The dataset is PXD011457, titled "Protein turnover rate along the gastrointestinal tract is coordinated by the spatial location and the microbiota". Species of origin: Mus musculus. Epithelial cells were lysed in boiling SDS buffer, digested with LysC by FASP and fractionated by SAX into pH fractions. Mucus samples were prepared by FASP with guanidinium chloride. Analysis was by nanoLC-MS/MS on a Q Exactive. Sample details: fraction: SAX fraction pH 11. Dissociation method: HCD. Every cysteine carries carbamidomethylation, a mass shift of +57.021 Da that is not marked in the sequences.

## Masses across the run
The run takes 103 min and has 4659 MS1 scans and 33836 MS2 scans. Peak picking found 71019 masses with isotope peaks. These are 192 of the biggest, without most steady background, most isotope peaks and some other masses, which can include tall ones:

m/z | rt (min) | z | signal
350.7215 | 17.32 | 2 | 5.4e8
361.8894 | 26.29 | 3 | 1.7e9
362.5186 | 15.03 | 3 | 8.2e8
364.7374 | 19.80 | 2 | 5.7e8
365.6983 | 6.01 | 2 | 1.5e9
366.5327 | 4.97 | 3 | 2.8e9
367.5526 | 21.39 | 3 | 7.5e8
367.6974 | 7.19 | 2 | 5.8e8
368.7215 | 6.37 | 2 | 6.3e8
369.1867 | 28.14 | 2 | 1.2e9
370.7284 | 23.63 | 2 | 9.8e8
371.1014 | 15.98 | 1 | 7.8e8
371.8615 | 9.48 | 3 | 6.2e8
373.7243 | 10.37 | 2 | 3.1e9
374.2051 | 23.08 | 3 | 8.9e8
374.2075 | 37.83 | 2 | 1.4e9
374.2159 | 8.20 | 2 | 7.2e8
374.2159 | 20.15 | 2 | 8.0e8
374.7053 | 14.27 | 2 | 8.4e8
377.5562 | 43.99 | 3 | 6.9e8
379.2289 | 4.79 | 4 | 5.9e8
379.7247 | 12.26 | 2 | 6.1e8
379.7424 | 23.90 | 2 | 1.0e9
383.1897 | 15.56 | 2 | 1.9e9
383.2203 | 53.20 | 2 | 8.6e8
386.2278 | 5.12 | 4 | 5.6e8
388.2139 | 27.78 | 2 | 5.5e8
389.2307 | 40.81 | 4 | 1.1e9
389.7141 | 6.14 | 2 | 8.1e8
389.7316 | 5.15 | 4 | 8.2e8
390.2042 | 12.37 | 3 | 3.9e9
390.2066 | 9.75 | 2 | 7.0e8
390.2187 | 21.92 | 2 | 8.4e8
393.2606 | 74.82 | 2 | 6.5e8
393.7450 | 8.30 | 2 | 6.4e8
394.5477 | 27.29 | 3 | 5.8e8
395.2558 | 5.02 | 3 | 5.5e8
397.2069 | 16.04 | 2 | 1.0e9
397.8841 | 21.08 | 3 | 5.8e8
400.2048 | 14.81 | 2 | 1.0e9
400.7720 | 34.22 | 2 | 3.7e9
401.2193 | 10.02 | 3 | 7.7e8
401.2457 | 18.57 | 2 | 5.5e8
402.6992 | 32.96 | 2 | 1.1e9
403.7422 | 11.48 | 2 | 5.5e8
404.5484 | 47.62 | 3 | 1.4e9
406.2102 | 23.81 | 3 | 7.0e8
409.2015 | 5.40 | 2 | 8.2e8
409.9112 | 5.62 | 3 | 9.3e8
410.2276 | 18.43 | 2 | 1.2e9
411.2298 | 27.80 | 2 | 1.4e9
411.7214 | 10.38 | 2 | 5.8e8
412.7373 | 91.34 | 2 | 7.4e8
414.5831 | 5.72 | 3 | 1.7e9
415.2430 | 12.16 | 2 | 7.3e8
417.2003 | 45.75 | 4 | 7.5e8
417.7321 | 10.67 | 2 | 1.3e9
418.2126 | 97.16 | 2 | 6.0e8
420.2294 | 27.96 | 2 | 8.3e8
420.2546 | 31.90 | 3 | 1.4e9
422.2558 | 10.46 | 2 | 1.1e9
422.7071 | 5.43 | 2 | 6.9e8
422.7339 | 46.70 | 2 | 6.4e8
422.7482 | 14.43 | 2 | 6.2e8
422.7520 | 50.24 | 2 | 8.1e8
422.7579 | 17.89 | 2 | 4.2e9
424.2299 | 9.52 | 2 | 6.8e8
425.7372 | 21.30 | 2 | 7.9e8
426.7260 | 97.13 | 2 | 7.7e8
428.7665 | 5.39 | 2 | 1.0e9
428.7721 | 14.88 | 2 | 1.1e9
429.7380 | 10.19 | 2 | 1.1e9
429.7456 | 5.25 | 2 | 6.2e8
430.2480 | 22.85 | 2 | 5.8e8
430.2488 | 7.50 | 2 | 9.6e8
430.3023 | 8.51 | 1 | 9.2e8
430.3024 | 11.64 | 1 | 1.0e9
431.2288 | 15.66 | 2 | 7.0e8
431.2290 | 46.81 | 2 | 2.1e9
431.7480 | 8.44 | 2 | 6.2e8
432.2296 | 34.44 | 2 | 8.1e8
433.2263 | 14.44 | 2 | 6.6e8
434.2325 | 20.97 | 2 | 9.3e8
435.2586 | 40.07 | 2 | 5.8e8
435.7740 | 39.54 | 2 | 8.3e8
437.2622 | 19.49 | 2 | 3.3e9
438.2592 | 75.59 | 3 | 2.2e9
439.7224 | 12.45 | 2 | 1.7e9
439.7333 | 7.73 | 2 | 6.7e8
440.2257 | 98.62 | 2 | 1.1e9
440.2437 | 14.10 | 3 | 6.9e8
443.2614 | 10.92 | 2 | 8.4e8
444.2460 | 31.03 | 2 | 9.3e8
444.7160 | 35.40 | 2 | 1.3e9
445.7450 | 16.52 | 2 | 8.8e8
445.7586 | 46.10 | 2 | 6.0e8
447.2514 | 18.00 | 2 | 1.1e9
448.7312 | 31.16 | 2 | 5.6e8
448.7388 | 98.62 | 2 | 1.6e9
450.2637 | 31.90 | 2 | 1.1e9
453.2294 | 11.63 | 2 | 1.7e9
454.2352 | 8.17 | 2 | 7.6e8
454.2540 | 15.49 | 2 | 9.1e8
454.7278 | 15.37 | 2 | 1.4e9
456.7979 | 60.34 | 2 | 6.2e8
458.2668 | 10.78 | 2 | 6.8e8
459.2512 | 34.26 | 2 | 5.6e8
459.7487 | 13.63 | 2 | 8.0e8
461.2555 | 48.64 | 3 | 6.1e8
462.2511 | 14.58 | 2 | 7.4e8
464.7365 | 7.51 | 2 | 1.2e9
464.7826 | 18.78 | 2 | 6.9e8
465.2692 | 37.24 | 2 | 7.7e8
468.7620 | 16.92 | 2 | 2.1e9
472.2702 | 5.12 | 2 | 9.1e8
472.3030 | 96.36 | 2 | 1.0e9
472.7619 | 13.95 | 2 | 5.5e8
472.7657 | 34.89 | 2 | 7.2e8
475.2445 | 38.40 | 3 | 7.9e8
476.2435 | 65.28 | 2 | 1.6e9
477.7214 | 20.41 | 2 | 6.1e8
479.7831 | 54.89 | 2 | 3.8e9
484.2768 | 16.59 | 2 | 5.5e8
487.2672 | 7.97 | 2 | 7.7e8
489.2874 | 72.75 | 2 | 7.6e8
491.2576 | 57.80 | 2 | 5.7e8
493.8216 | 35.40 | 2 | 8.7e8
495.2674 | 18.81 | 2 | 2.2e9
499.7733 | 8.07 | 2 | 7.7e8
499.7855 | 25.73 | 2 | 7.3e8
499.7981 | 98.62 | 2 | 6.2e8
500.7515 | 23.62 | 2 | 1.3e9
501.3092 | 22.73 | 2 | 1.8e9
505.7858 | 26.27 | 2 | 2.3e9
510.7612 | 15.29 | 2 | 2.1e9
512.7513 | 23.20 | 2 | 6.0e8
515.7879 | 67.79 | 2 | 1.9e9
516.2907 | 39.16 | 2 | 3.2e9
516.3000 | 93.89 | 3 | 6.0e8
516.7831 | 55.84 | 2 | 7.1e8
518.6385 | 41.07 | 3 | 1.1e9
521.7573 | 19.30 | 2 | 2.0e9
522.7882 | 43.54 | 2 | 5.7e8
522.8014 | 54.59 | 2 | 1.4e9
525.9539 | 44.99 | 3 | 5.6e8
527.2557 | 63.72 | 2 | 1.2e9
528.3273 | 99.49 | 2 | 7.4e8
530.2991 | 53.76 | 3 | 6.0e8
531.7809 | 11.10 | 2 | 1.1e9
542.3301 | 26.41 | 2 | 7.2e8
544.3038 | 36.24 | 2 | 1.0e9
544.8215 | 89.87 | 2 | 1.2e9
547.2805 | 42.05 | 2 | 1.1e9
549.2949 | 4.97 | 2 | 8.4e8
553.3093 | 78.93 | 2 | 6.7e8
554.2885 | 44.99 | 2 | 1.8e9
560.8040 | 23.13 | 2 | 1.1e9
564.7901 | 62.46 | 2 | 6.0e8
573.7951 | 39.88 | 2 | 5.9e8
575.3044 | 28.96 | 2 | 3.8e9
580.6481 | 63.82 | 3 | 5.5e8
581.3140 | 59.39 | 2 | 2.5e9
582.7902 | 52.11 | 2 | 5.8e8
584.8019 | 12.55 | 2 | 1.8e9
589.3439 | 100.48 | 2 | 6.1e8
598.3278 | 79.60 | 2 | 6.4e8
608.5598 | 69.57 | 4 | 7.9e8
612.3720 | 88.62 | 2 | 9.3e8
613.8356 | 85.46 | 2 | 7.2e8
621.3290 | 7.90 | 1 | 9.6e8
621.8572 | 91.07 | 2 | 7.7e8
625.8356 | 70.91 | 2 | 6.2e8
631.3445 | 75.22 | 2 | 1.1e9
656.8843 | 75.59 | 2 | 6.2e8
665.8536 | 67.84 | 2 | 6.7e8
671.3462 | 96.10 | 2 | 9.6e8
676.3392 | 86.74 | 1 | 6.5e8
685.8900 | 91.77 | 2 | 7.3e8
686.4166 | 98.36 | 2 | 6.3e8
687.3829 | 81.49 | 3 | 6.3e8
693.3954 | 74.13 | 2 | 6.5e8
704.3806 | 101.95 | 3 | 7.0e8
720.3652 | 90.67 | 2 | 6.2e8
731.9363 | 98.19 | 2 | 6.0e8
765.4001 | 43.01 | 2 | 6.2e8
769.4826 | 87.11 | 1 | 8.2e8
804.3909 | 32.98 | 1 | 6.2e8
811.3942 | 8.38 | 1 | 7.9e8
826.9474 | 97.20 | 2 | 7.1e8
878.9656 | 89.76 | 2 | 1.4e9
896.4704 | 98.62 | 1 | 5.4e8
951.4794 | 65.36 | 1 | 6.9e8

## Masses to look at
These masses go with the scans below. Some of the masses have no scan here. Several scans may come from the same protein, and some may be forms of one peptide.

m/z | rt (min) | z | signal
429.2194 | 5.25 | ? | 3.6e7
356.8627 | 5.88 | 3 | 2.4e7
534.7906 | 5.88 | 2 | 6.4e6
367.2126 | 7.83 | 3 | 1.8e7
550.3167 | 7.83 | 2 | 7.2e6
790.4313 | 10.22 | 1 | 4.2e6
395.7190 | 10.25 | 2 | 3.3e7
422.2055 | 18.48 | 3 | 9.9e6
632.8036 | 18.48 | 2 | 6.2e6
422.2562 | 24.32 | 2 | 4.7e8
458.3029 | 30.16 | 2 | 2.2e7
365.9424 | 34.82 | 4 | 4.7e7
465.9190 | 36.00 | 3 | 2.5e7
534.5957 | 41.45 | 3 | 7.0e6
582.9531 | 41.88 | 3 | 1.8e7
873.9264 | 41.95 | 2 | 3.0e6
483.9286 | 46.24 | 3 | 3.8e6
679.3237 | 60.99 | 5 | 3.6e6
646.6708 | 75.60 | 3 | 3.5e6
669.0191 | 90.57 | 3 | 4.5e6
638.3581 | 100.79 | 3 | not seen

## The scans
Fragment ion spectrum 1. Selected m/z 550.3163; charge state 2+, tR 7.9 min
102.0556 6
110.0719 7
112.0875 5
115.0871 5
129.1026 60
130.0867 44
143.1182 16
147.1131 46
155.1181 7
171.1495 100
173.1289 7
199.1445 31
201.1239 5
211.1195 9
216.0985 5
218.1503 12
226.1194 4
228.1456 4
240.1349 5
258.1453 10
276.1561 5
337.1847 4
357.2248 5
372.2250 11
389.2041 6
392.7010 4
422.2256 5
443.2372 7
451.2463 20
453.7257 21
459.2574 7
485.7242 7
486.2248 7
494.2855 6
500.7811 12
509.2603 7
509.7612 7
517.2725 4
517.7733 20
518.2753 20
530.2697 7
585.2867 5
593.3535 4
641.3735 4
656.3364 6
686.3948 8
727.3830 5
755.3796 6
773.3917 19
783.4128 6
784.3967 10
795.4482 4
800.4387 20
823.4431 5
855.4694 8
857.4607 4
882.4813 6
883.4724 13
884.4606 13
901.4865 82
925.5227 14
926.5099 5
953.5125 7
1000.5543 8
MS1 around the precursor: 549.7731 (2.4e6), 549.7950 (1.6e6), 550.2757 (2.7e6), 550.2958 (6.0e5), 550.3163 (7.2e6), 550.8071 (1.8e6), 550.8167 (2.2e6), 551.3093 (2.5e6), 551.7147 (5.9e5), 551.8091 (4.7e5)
Fragment annotation: y1 (147.1131), y2 (218.1503), y4 (372.2250), y5 (459.2574), y7 (686.3948), y8 (800.4387), y9 (901.4865), y9^2+ (451.2463), y10 (1000.5543), y10^2+ (500.7811), b2 (199.1445), b6 (641.3735), b9 (882.4813), b10 (953.5125), y1-H2O (129.1026), y1-NH3 (130.0867), y2-NH3 (201.1239), y3-NH3 (258.1453), y8-NH3 (783.4128), y9-H2O (883.4724), y9-NH3 (884.4606), a2 (171.1495), a10 (925.5227), int. TN (216.0985), int. PGA (226.1194), int. AR (228.1456), int. TNAR (443.2372), imm(R-NH3) (112.0875)
What it could be:
  VVTNARSPGAK (99%)

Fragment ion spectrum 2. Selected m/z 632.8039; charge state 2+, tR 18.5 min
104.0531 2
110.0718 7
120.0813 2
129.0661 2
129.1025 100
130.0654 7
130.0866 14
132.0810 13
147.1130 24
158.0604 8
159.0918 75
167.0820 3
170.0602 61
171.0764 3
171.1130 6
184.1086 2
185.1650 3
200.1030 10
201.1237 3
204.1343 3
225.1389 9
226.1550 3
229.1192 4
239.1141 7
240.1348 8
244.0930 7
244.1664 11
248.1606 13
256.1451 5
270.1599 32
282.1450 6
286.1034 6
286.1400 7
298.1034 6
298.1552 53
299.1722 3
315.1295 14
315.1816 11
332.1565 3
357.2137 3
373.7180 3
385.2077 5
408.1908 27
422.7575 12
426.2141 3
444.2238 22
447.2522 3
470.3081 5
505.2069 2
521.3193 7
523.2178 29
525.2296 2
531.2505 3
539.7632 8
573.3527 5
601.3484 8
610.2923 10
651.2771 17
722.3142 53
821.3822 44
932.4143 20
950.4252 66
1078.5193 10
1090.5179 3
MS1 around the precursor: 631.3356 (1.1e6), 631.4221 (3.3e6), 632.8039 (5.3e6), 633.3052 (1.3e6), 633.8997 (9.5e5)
Fragment annotation: y1 (147.1130), y2 (248.1606), y3 (408.1908), y4 (523.2178), y5 (651.2771), y6 (722.3142), y7 (821.3822), y8 (950.4252), y9 (1078.5193), y9^2+ (539.7632), b2 (315.1816), b3 (444.2238), y1-H2O (129.1025), y1-NH3 (130.0866), y4-H2O (505.2069), y8-H2O (932.4143), y9-NH3^2+ (531.2505), b2-NH3 (298.1552), b3-H2O (426.2141), int. VA (171.1130), int. AQ (200.1030), int. EV-CO (201.1237), int. EV (229.1192), int. QD (244.0930), int. VAQ (299.1722), int. AQD (315.1295), int. KEV (357.2137), imm(W) (159.0918)
What it could be:
  WKEVAQDCTK (99%)

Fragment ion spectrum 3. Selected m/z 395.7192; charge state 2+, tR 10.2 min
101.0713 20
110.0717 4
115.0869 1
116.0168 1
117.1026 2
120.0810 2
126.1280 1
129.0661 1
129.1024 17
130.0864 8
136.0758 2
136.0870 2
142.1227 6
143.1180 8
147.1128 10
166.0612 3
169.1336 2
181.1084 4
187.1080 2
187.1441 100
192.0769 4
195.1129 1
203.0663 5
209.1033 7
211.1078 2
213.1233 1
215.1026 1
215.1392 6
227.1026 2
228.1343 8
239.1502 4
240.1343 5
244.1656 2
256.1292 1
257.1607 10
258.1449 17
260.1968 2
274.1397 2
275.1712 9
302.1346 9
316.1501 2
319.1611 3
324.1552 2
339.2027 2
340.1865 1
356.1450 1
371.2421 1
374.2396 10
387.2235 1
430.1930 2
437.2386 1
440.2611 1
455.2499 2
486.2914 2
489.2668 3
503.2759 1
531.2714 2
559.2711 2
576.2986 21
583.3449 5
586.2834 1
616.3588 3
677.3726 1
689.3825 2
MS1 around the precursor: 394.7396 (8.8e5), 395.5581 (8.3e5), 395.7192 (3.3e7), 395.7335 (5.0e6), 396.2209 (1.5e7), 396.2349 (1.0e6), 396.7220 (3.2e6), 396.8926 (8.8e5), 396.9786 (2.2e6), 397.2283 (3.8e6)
Fragment annotation: y1 (147.1128), y2 (275.1712), y3 (374.2396), y4 (489.2668), y5 (576.2986), y6 (689.3825), b2 (215.1392), y1-H2O (129.1024), y1-NH3 (130.0864), y2-H2O (257.1607), y2-NH3 (258.1449), y5-NH3 (559.2711), a2 (187.1441), int. DV-CO (187.1080), int. SD (203.0663), int. DV (215.1026), int. VQ (228.1343), int. SDV (302.1346), int. LSD (316.1501), int. SDVQ (430.1930), imm(Q) (101.0713)
What it could be:
  TLSDVQK (99%)

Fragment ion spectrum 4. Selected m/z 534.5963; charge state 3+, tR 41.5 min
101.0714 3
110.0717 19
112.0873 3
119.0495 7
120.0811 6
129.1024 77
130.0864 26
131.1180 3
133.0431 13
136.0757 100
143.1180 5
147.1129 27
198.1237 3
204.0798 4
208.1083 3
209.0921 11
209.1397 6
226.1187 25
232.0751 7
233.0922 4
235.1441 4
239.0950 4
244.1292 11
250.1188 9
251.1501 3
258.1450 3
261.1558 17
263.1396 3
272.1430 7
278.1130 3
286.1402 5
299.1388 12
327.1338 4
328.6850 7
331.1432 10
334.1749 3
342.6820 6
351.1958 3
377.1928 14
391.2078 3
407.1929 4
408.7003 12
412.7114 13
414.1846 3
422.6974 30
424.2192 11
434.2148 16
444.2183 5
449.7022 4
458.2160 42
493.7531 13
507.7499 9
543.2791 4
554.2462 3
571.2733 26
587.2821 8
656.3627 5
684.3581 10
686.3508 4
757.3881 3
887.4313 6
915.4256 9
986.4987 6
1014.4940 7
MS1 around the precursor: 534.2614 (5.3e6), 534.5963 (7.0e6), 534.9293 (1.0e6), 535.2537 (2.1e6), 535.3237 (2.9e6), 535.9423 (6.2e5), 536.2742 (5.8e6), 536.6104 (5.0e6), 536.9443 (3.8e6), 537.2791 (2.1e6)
Fragment annotation: y1 (147.1129), y2 (261.1558), y3 (424.2192), y4 (587.2821), y5 (686.3508), y6 (757.3881), b2 (278.1130), b3 (434.2148), b4 (571.2733), b4^2+ (286.1402), b5 (684.3581), b5^2+ (342.6820), b6^2+ (422.6974), b7 (915.4256), b7^2+ (458.2160), b8 (1014.4940), b8^2+ (507.7499), y1-H2O (129.1024), y1-NH3 (130.0864), y2-NH3 (244.1292), y3-NH3 (407.1929), b4-NH3 (554.2462), b6-NH3^2+ (414.1846), b7-NH3^2+ (449.7022), a2 (250.1188), a4 (543.2791), a5 (656.3627), a7 (887.4313), a8 (986.4987), int. CA-CO (204.0798), int. CA (232.0751), int. VY-CO (235.1441), int. HL (251.1501), int. VY (263.1396), int. YY-CO (299.1388), int. YY (327.1338), int. CAV (331.1432), int. AVY (334.1749), imm(H) (110.0717), imm(R-NH3) (112.0873), imm(C(cam)) (133.0431), imm(Y) (136.0757)
What it could be:
  NYRHLCAVYYNK as its M+1 isotope (99%)

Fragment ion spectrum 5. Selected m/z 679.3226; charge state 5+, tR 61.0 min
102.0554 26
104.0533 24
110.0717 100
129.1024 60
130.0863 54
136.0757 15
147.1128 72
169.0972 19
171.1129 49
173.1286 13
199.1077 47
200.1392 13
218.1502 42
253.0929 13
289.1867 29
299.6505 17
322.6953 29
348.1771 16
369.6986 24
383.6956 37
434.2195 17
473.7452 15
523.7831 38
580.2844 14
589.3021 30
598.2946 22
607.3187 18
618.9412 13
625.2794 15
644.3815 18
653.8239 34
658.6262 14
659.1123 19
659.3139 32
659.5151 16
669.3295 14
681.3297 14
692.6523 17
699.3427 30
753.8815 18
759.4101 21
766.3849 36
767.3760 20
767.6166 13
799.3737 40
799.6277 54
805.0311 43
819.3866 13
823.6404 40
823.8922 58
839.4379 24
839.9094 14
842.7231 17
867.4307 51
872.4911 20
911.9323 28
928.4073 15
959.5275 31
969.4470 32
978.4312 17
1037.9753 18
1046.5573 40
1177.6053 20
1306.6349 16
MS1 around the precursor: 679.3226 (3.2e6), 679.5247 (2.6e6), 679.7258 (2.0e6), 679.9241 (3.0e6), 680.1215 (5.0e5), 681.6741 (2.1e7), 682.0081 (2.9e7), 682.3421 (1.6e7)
Fragment annotation: y1 (147.1128), y2 (218.1502), y3 (289.1867), y6 (644.3815), y6^2+ (322.6953), y7 (759.4101), y8 (872.4911), y9 (959.5275), y10 (1046.5573), y10^2+ (523.7831), y11 (1177.6053), y11^2+ (589.3021), y12 (1306.6349), y12^2+ (653.8239), y14^2+ (753.8815), y16^2+ (839.9094), y18^2+ (911.9323), y19^2+ (969.4470), y20^2+ (1037.9753), y24^3+ (805.0311), y25^3+ (842.7231), y33^5+ (659.1123), b2 (199.1077), b7 (699.3427), b9 (867.4307), b9^2+ (434.2195), b21^3+ (658.6262), y1-H2O (129.1024), y1-NH3 (130.0863), y2-H2O (200.1392), b7-H2O (681.3297), b21-H2O^2+ (978.4312), a2 (171.1129), a9 (839.4379), int. PA (169.0972), int. HD (253.0929), int. PEGRAS (598.2946), imm(E) (102.0554), imm(M) (104.0533), imm(H) (110.0717), y33^5+ iso1 (659.3139), y33^5+ iso2 (659.5151)
What it could be:
  TPEGRASPALGSGHHDGSGDSLEMSSLDRAQAAK (99%)

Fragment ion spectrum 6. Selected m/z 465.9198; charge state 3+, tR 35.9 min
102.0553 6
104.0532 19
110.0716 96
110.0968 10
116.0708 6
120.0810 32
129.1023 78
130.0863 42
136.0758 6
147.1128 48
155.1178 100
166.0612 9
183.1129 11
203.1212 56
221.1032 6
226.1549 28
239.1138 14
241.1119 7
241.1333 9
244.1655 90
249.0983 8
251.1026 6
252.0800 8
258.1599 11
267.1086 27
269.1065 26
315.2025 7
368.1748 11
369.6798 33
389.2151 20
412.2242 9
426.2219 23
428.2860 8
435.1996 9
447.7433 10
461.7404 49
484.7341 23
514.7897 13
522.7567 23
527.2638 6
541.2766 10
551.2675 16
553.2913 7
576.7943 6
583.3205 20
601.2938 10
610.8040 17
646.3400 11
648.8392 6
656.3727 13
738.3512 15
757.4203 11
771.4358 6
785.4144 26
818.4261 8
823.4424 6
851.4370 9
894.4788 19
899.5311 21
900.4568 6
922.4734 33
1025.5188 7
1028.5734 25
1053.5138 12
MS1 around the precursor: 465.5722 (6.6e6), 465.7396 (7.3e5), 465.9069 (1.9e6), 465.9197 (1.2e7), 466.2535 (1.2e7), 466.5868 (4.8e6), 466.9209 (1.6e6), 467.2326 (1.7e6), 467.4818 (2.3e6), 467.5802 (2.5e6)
Fragment annotation: y1 (147.1128), y2 (244.1655), y3 (315.2025), y4 (428.2860), y8 (899.5311), y9 (1028.5734), y9^2+ (514.7897), y10^2+ (583.3205), y10^3+ (389.2151), y11^2+ (648.8392), b3 (368.1748), b8^2+ (484.7341), b9^2+ (541.2766), b10^2+ (576.7943), y1-H2O (129.1023), y1-NH3 (130.0863), y2-H2O (226.1549), a2 (203.1212), imm(E) (102.0553), imm(M) (104.0532), imm(H) (110.0716)
What it could be:
  VMHETVRDLAPK (99%)

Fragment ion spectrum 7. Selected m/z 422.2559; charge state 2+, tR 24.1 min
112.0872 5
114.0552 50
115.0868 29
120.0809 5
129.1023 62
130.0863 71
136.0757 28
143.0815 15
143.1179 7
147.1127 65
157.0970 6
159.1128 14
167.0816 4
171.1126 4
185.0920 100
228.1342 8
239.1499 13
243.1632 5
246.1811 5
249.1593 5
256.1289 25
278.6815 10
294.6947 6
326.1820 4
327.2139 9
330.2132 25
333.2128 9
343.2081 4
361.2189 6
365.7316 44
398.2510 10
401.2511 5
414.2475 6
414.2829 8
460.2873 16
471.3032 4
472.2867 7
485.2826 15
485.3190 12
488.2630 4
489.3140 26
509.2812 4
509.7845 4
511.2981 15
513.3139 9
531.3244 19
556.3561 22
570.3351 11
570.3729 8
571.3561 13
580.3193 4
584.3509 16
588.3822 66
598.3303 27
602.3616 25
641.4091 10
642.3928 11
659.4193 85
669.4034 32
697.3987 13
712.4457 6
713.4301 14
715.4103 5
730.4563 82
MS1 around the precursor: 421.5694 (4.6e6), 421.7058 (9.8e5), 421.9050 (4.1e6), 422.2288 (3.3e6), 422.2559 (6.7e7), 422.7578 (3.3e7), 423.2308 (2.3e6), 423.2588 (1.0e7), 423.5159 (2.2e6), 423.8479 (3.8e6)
Fragment annotation: y1 (147.1127), y2 (246.1811), y3 (333.2128), y4 (489.3140), y5 (588.3822), y5^2+ (294.6947), y6 (659.4193), y6^2+ (330.2132), y7 (730.4563), y7^2+ (365.7316), b1 (114.0552), b2 (185.0920), b3 (256.1289), b5 (511.2981), b6 (598.3303), b7 (697.3987), y1-H2O (129.1023), y1-NH3 (130.0863), y4-H2O (471.3032), y4-NH3 (472.2867), y5-H2O (570.3729), y5-NH3 (571.3561), y6-H2O (641.4091), y6-NH3 (642.3928), y7-H2O (712.4457), y7-NH3 (713.4301), b2-H2O (167.0816), b6-H2O (580.3193), a2 (157.0970), a3 (228.1342), a6 (570.3351), a7 (669.4034), int. AA-CO (115.0868), int. AA (143.0815), int. AV-CO (143.1179), int. AV (171.1126), int. AVR (327.2139), int. VRS (343.2081), int. AAVR (398.2510), int. AVRS (414.2475), imm(R-NH3) (112.0872)
What it could be:
  [Acetyl]-AAAVRSVK (99%)

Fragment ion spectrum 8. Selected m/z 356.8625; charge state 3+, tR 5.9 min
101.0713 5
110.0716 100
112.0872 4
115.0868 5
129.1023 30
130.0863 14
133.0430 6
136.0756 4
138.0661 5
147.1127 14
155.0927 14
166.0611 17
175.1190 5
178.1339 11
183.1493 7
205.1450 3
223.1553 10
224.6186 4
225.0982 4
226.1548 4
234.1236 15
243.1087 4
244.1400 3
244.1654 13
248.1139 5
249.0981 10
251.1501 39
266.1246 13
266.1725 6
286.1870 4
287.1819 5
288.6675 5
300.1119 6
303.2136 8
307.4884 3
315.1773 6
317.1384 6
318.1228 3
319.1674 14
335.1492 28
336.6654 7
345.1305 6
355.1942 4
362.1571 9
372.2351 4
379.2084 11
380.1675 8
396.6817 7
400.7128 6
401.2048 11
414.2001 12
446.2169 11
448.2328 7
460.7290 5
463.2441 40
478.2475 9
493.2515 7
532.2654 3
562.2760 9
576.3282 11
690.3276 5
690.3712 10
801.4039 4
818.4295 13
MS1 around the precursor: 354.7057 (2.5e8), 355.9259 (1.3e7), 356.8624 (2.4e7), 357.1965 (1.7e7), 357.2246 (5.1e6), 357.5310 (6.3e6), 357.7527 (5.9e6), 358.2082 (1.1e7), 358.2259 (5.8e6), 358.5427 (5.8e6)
Fragment annotation: y1 (147.1127), y2 (303.2136), y3 (463.2441), y4 (576.3282), y4^2+ (288.6675), y5 (690.3712), y6 (818.4295), y7^2+ (478.2475), y7^3+ (319.1674), b2 (251.1501), b3 (379.2084), b4 (493.2515), y1-H2O (129.1023), y1-NH3 (130.0863), y2-NH3 (286.1870), y3-NH3 (446.2169), y6-NH3 (801.4039), y6-NH3^2+ (401.2048), a2 (223.1553), int. QN (243.1087), int. HQ (266.1246), int. CR (317.1384), int. HQN (380.1675), imm(Q) (101.0713), imm(H) (110.0716), imm(R-NH3) (112.0872), imm(C(cam)) (133.0430)
What it could be:
  LHQNICRK (99%)

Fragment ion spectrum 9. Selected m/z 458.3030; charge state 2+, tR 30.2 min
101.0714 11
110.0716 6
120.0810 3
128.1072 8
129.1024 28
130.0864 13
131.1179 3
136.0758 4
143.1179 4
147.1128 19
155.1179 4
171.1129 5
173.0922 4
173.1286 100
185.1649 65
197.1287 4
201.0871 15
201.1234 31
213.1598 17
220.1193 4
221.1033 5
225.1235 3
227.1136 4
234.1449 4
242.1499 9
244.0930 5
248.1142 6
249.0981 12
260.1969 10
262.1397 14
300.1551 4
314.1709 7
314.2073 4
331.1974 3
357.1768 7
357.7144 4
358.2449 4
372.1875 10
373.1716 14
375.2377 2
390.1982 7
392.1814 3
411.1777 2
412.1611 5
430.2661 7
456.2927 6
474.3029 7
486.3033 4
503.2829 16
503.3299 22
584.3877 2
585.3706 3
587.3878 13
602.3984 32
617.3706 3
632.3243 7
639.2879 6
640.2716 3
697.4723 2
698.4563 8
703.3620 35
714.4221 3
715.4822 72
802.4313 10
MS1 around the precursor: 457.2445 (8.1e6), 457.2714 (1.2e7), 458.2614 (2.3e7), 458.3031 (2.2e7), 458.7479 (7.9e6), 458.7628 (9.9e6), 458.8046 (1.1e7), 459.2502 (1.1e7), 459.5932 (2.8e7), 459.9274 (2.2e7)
Fragment annotation: y1 (147.1128), y2 (260.1969), y4 (503.3299), y5 (602.3984), y6 (715.4822), y6^2+ (358.2449), b2 (201.1234), b3 (314.2073), y1-H2O (129.1024), y1-NH3 (130.0864), y4-NH3 (486.3033), y5-H2O (584.3877), y5-NH3 (585.3706), y6-H2O (697.4723), y6-NH3 (698.4563), a2 (173.1286), int. LVSR (456.2927)
What it could be:
  TVLVSRLK (99%)
Probable co-eluting peptide: IVAELQDK (2+, m/z 458.26): b2 (213.1598), y2 (262.1397), y3 (390.1982), y4 (503.2829), y5 (632.3243), y6 (703.3620), y7 (802.4313)

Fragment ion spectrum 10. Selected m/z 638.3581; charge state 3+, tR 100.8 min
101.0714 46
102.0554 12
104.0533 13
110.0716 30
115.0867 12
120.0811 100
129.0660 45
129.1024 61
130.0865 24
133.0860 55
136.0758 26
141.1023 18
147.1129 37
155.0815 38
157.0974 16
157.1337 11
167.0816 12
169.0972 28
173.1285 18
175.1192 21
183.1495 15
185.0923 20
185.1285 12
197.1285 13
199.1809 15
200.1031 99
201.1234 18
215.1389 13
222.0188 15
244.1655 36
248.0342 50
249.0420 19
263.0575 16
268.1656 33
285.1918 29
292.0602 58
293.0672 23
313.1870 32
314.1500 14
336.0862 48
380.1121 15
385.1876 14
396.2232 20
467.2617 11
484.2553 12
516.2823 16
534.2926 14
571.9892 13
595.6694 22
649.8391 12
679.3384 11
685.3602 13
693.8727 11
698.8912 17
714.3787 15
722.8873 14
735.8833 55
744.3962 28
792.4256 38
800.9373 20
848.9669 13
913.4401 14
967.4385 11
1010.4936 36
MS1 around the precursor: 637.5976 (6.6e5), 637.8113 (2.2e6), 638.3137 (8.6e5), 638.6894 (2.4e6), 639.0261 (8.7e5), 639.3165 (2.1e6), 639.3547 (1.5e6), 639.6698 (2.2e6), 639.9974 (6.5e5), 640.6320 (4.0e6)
Fragment annotation: y1 (175.1192), y12^2+ (693.8727), y13^2+ (744.3962), y14^2+ (800.9373), y15^3+ (571.9892), y16^3+ (595.6694), b2 (129.0660), b3 (200.1031), b4 (313.1870), y11-NH3^2+ (649.8391), y12-NH3^2+ (685.3602), y13-NH3^2+ (735.8833), y14-NH3^2+ (792.4256), y15-NH3^2+ (848.9669), b11-NH3^2+ (534.2926), a2 (101.0714), a4 (285.1918), imm(E) (102.0554)
What it could be:
  GAALITAVACRIREAGQR (70%)

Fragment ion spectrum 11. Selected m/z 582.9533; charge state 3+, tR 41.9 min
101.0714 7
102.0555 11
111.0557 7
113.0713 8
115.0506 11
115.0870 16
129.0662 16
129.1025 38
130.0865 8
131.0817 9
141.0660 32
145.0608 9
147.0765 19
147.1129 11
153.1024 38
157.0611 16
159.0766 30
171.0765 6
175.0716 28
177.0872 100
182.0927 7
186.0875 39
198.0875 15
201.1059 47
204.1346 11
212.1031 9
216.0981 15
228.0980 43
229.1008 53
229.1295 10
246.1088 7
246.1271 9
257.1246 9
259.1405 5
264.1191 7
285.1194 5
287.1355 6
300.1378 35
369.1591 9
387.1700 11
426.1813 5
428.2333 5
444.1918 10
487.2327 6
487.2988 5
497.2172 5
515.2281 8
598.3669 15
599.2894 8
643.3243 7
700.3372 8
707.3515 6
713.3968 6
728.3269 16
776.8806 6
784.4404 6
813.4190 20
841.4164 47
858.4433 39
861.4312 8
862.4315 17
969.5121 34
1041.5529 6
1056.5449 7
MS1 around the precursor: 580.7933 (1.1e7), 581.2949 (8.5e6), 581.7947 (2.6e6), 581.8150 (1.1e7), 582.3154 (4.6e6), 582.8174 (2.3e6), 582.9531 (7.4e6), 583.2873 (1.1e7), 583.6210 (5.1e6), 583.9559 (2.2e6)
Fragment annotation: y2 (177.0872), y3 (264.1191), b2 (115.0506), b3 (186.0875), b4 (257.1246), b7 (599.2894), b8 (728.3269), b9 (841.4164), b10 (969.5121), y2-H2O (159.0766), y3-H2O (246.1088), b17-H2O^2+ (776.8806), a4 (229.1295), a8 (700.3372), a9 (813.4190), int. ASG-H2O (198.0875), int. ASG (216.0981), int. ASGA (287.1355), int. PMA (300.1378), int. PMAS (387.1700), int. KPMA (428.2333), int. PMASG (444.1918), int. PMASGA (515.2281), imm(E) (102.0555)
What it could be:
  GGAADARELKPMASGASSA (99%)

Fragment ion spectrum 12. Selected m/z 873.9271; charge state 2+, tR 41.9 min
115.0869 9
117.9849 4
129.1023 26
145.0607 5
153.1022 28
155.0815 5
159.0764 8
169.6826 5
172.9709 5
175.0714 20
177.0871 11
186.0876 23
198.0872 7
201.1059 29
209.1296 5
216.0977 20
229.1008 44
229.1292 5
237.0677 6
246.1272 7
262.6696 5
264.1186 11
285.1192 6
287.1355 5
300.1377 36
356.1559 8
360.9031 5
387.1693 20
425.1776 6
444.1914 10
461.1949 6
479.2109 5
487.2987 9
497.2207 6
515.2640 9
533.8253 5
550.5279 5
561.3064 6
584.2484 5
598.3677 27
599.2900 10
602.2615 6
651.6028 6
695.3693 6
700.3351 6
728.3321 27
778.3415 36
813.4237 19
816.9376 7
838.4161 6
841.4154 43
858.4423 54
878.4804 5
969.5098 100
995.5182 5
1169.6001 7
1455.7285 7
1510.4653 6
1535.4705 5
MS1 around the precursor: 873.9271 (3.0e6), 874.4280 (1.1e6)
The same neutral mass as scan 11, at another charge and at about the same time. Recurring here: that scan's b3, b7, b8, b9, b10, y2 and y3.
Fragment annotation: y2 (177.0871), y3 (264.1186), y6 (479.2109), y9 (778.3415), b3 (186.0876), b7 (599.2900), b8 (728.3321), b9 (841.4154), b10 (969.5098), y2-H2O (159.0764), y6-H2O (461.1949), b6-H2O (425.1776), a8 (700.3351), a9 (813.4237), int. ASG-H2O (198.0872), int. ASG (216.0977), int. ASGA (287.1355), int. PMA (300.1377), int. PMAS (387.1693), int. PMASG (444.1914)
What it could be:
  GGAADARELKPMASGASSA (90%)

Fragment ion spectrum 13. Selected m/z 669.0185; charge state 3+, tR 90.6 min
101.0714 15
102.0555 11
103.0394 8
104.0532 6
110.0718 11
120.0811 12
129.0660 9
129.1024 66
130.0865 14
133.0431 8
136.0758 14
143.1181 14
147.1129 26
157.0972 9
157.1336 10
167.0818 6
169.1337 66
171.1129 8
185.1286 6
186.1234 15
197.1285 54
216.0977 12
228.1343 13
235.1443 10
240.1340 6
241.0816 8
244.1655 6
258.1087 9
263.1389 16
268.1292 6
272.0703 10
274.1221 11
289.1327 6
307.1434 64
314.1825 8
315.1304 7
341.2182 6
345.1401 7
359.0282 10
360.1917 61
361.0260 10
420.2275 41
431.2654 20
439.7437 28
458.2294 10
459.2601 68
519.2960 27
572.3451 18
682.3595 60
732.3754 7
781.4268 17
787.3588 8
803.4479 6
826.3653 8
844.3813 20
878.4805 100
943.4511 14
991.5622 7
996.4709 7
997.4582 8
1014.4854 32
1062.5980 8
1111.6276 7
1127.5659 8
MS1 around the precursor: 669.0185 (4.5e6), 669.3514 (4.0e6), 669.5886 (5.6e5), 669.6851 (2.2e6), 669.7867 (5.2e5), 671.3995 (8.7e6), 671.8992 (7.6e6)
Fragment annotation: y1 (147.1129), y2 (307.1434), y3 (420.2275), y4 (519.2960), y5 (682.3595), y6 (781.4268), y7 (878.4805), y7^2+ (439.7437), y8 (991.5622), y9 (1062.5980), b2 (186.1234), b3 (314.1825), b7 (787.3588), b8 (844.3813), b9 (943.4511), b10 (1014.4854), b11 (1127.5659), y1-H2O (129.1024), y1-NH3 (130.0865), y2-H2O (289.1327), b8-H2O (826.3653), b10-H2O (996.4709), b10-NH3 (997.4582), int. VA-CO (143.1181), int. GV (157.0972), int. AL-CO (157.1336), int. PV-CO (169.1337), int. VA (171.1129), int. AL (185.1286), int. PV (197.1285), int. SQ (216.0977), int. GVA (228.1343), int. VY-CO (235.1443), int. QE (258.1087), int. VY (263.1389), int. IC (274.1221), int. QEG (315.1304), int. GVAL (341.2182), int. QES (345.1401), int. PVY (360.1917), int. PVYV (459.2601), int. PVYVI (572.3451), int. PVYVIC (732.3754), imm(Q) (101.0714), imm(E) (102.0555), imm(C(cam)) (133.0431), imm(Y) (136.0758)
What it could be:
  GKQESQEGVALPVYVICK (99%)

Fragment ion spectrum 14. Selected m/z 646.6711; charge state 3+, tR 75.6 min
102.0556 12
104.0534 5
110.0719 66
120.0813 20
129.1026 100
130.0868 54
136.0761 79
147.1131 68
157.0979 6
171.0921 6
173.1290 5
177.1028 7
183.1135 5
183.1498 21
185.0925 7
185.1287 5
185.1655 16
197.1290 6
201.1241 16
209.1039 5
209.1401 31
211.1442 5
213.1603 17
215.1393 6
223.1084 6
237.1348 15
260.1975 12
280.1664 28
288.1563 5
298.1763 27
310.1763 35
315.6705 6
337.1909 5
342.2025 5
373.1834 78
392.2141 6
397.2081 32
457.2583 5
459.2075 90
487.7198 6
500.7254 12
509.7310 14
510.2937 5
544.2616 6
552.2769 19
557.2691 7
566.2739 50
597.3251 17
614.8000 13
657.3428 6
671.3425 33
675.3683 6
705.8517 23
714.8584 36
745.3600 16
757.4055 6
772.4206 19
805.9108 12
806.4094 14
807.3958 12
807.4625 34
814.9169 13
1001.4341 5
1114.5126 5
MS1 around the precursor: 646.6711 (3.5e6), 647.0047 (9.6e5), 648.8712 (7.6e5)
Fragment annotation: y1 (147.1131), y2 (310.1763), y3 (397.2081), y4 (510.2937), y5 (597.3251), y7 (807.4625), b5^2+ (315.6705), b6 (745.3600), b6^2+ (373.1834), b8^2+ (459.2075), b9^2+ (509.7310), b10^2+ (566.2739), b11^2+ (614.8000), b12^2+ (671.3425), b13^2+ (714.8584), b15^2+ (814.9169), y1-H2O (129.1026), y1-NH3 (130.0868), b9-NH3 (1001.4341), b9-H2O^2+ (500.7254), b10-NH3 (1114.5126), b10-H2O^2+ (557.2691), b13-H2O^2+ (705.8517), b15-H2O^2+ (805.9108), b15-NH3^2+ (806.4094), int. LS-CO (173.1290), int. LS-H2O (183.1135), int. LP-CO (183.1498), int. TL-H2O (197.1290), int. LS (201.1241), int. LP (211.1442), int. TL (215.1393), int. PLS-H2O (280.1664), int. SLS (288.1563), int. PLS (298.1763), imm(E) (102.0556), imm(Y) (136.0761)
What it could be:
  RRSTEDGDTLPLSLSYK (99%)

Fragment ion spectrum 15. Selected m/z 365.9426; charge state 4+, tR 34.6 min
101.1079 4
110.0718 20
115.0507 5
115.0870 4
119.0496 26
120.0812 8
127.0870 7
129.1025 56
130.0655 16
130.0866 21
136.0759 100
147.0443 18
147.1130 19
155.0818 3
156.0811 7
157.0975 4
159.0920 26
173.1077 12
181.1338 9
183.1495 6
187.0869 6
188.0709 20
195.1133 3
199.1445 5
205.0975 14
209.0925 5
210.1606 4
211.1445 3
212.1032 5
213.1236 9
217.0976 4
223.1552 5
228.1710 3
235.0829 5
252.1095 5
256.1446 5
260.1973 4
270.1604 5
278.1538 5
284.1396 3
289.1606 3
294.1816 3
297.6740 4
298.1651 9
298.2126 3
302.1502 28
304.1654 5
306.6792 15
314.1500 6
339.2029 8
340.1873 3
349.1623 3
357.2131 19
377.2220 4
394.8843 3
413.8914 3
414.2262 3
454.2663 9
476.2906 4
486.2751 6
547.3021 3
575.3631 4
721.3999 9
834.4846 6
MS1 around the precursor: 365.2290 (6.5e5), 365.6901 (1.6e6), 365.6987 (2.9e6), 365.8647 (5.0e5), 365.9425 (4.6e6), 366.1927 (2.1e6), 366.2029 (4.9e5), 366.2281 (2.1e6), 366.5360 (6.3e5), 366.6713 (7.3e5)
Fragment annotation: -
What it could be: not identified

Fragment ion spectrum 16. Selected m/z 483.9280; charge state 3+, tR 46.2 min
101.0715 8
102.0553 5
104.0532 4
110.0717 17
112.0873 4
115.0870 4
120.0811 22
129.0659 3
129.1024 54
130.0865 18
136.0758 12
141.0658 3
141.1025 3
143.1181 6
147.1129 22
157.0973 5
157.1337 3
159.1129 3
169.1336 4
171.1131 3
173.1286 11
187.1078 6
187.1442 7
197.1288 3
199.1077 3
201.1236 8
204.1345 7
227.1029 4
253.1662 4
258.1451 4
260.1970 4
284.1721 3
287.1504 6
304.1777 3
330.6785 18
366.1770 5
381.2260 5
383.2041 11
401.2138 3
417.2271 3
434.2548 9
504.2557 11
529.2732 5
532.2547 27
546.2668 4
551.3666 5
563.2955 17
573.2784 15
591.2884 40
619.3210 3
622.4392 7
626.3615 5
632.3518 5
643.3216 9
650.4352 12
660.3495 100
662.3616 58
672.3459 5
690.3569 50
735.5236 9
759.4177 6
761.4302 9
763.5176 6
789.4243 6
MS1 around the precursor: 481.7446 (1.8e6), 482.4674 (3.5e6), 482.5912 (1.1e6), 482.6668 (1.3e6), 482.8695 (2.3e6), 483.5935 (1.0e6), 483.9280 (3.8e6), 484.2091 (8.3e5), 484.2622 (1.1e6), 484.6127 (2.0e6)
Fragment annotation: y1 (147.1129), y3 (434.2548), y4 (563.2955), y5 (660.3495), y5^2+ (330.6785), y6 (759.4177), b2 (304.1777), b4 (504.2557), b5 (591.2884), b6 (690.3569), b7 (789.4243), y1-H2O (129.1024), y1-NH3 (130.0865), y3-NH3 (417.2271), y4-NH3 (546.2668), y5-NH3 (643.3216), y9-NH3^2+ (529.2732), b2-NH3 (287.1504), b5-H2O (573.2784), b6-H2O (672.3459), a6 (662.3616), a7 (761.4302), int. SV-CO (159.1129), int. VP-CO (169.1336), int. SV (187.1078), int. VP (197.1288), int. PE-CO (199.1077), int. PE (227.1029), int. PER (383.2041), imm(E) (102.0553), imm(M) (104.0532), imm(R-NH3) (112.0873), imm(F) (120.0811)
What it could be:
  FRAESVVPERMK as its M+1 isotope (99%)

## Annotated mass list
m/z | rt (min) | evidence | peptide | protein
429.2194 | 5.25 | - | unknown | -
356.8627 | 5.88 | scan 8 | LHQNICRK | Farsb
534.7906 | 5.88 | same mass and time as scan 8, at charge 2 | LHQNICRK | Farsb
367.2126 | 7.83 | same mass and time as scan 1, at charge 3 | VVTNARSPGAK | Sltm
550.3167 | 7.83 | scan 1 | VVTNARSPGAK | Sltm
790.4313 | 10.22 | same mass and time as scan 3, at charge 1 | TLSDVQK | Slc44a1
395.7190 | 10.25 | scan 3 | TLSDVQK | Slc44a1
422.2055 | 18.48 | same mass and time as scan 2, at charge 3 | WKEVAQDCTK | Tomm70
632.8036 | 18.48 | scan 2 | WKEVAQDCTK | Tomm70
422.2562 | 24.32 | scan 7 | [Acetyl]-AAAVRSVK | Hsd17b10
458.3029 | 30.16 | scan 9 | TVLVSRLK | Sltm
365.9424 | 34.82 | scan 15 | unknown | -
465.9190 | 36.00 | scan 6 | VMHETVRDLAPK | Hk2
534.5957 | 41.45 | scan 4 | NYRHLCAVYYNK as its M+1 isotope | Farsb
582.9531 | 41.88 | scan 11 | GGAADARELKPMASGASSA | Slc44a1
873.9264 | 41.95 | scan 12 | GGAADARELKPMASGASSA | Slc44a1
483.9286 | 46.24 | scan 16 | FRAESVVPERMK as its M+1 isotope | Mvd
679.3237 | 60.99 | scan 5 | TPEGRASPALGSGHHDGSGDSLEMSSLDRAQAAK | Tomm70
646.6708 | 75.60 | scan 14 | RRSTEDGDTLPLSLSYK | Mvd
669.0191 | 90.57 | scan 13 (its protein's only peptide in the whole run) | GKQESQEGVALPVYVICK | Mocs3 (rests on one peptide)
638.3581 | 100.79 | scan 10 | GAALITAVACRIREAGQR (uncertain) | Hk2, if the peptide is right

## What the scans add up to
- Scans 1 and 9: 2 peptides of SAFB-like transcription modulator (Sltm, Q8CH25). These scans cover residues 46-53 and 415-425 of its 1031 residues.
- Scans 2 and 5: 2 peptides of Mitochondrial import receptor subunit TOM70 (Tomm70, Q9CZW5). These scans cover residues 88-121 and 172-181 of its 611 residues.
- Scans 3, 11 and 12: 2 peptides of Choline transporter-like protein (Slc44a1, A2AMH5). These scans cover residues 123-129 and 638-656 of its 656 residues.
- Scans 4 and 8: 2 peptides of Phenylalanine--tRNA ligase beta subunit (Farsb, Q9WUA2). These scans cover residues 146-153 and 493-504 of its 589 residues.
- Scans 14 and 16: 2 peptides of Diphosphomevalonate decarboxylase (Mvd, Q99JF5). These scans cover residues 94-110 and 228-239 of its 401 residues.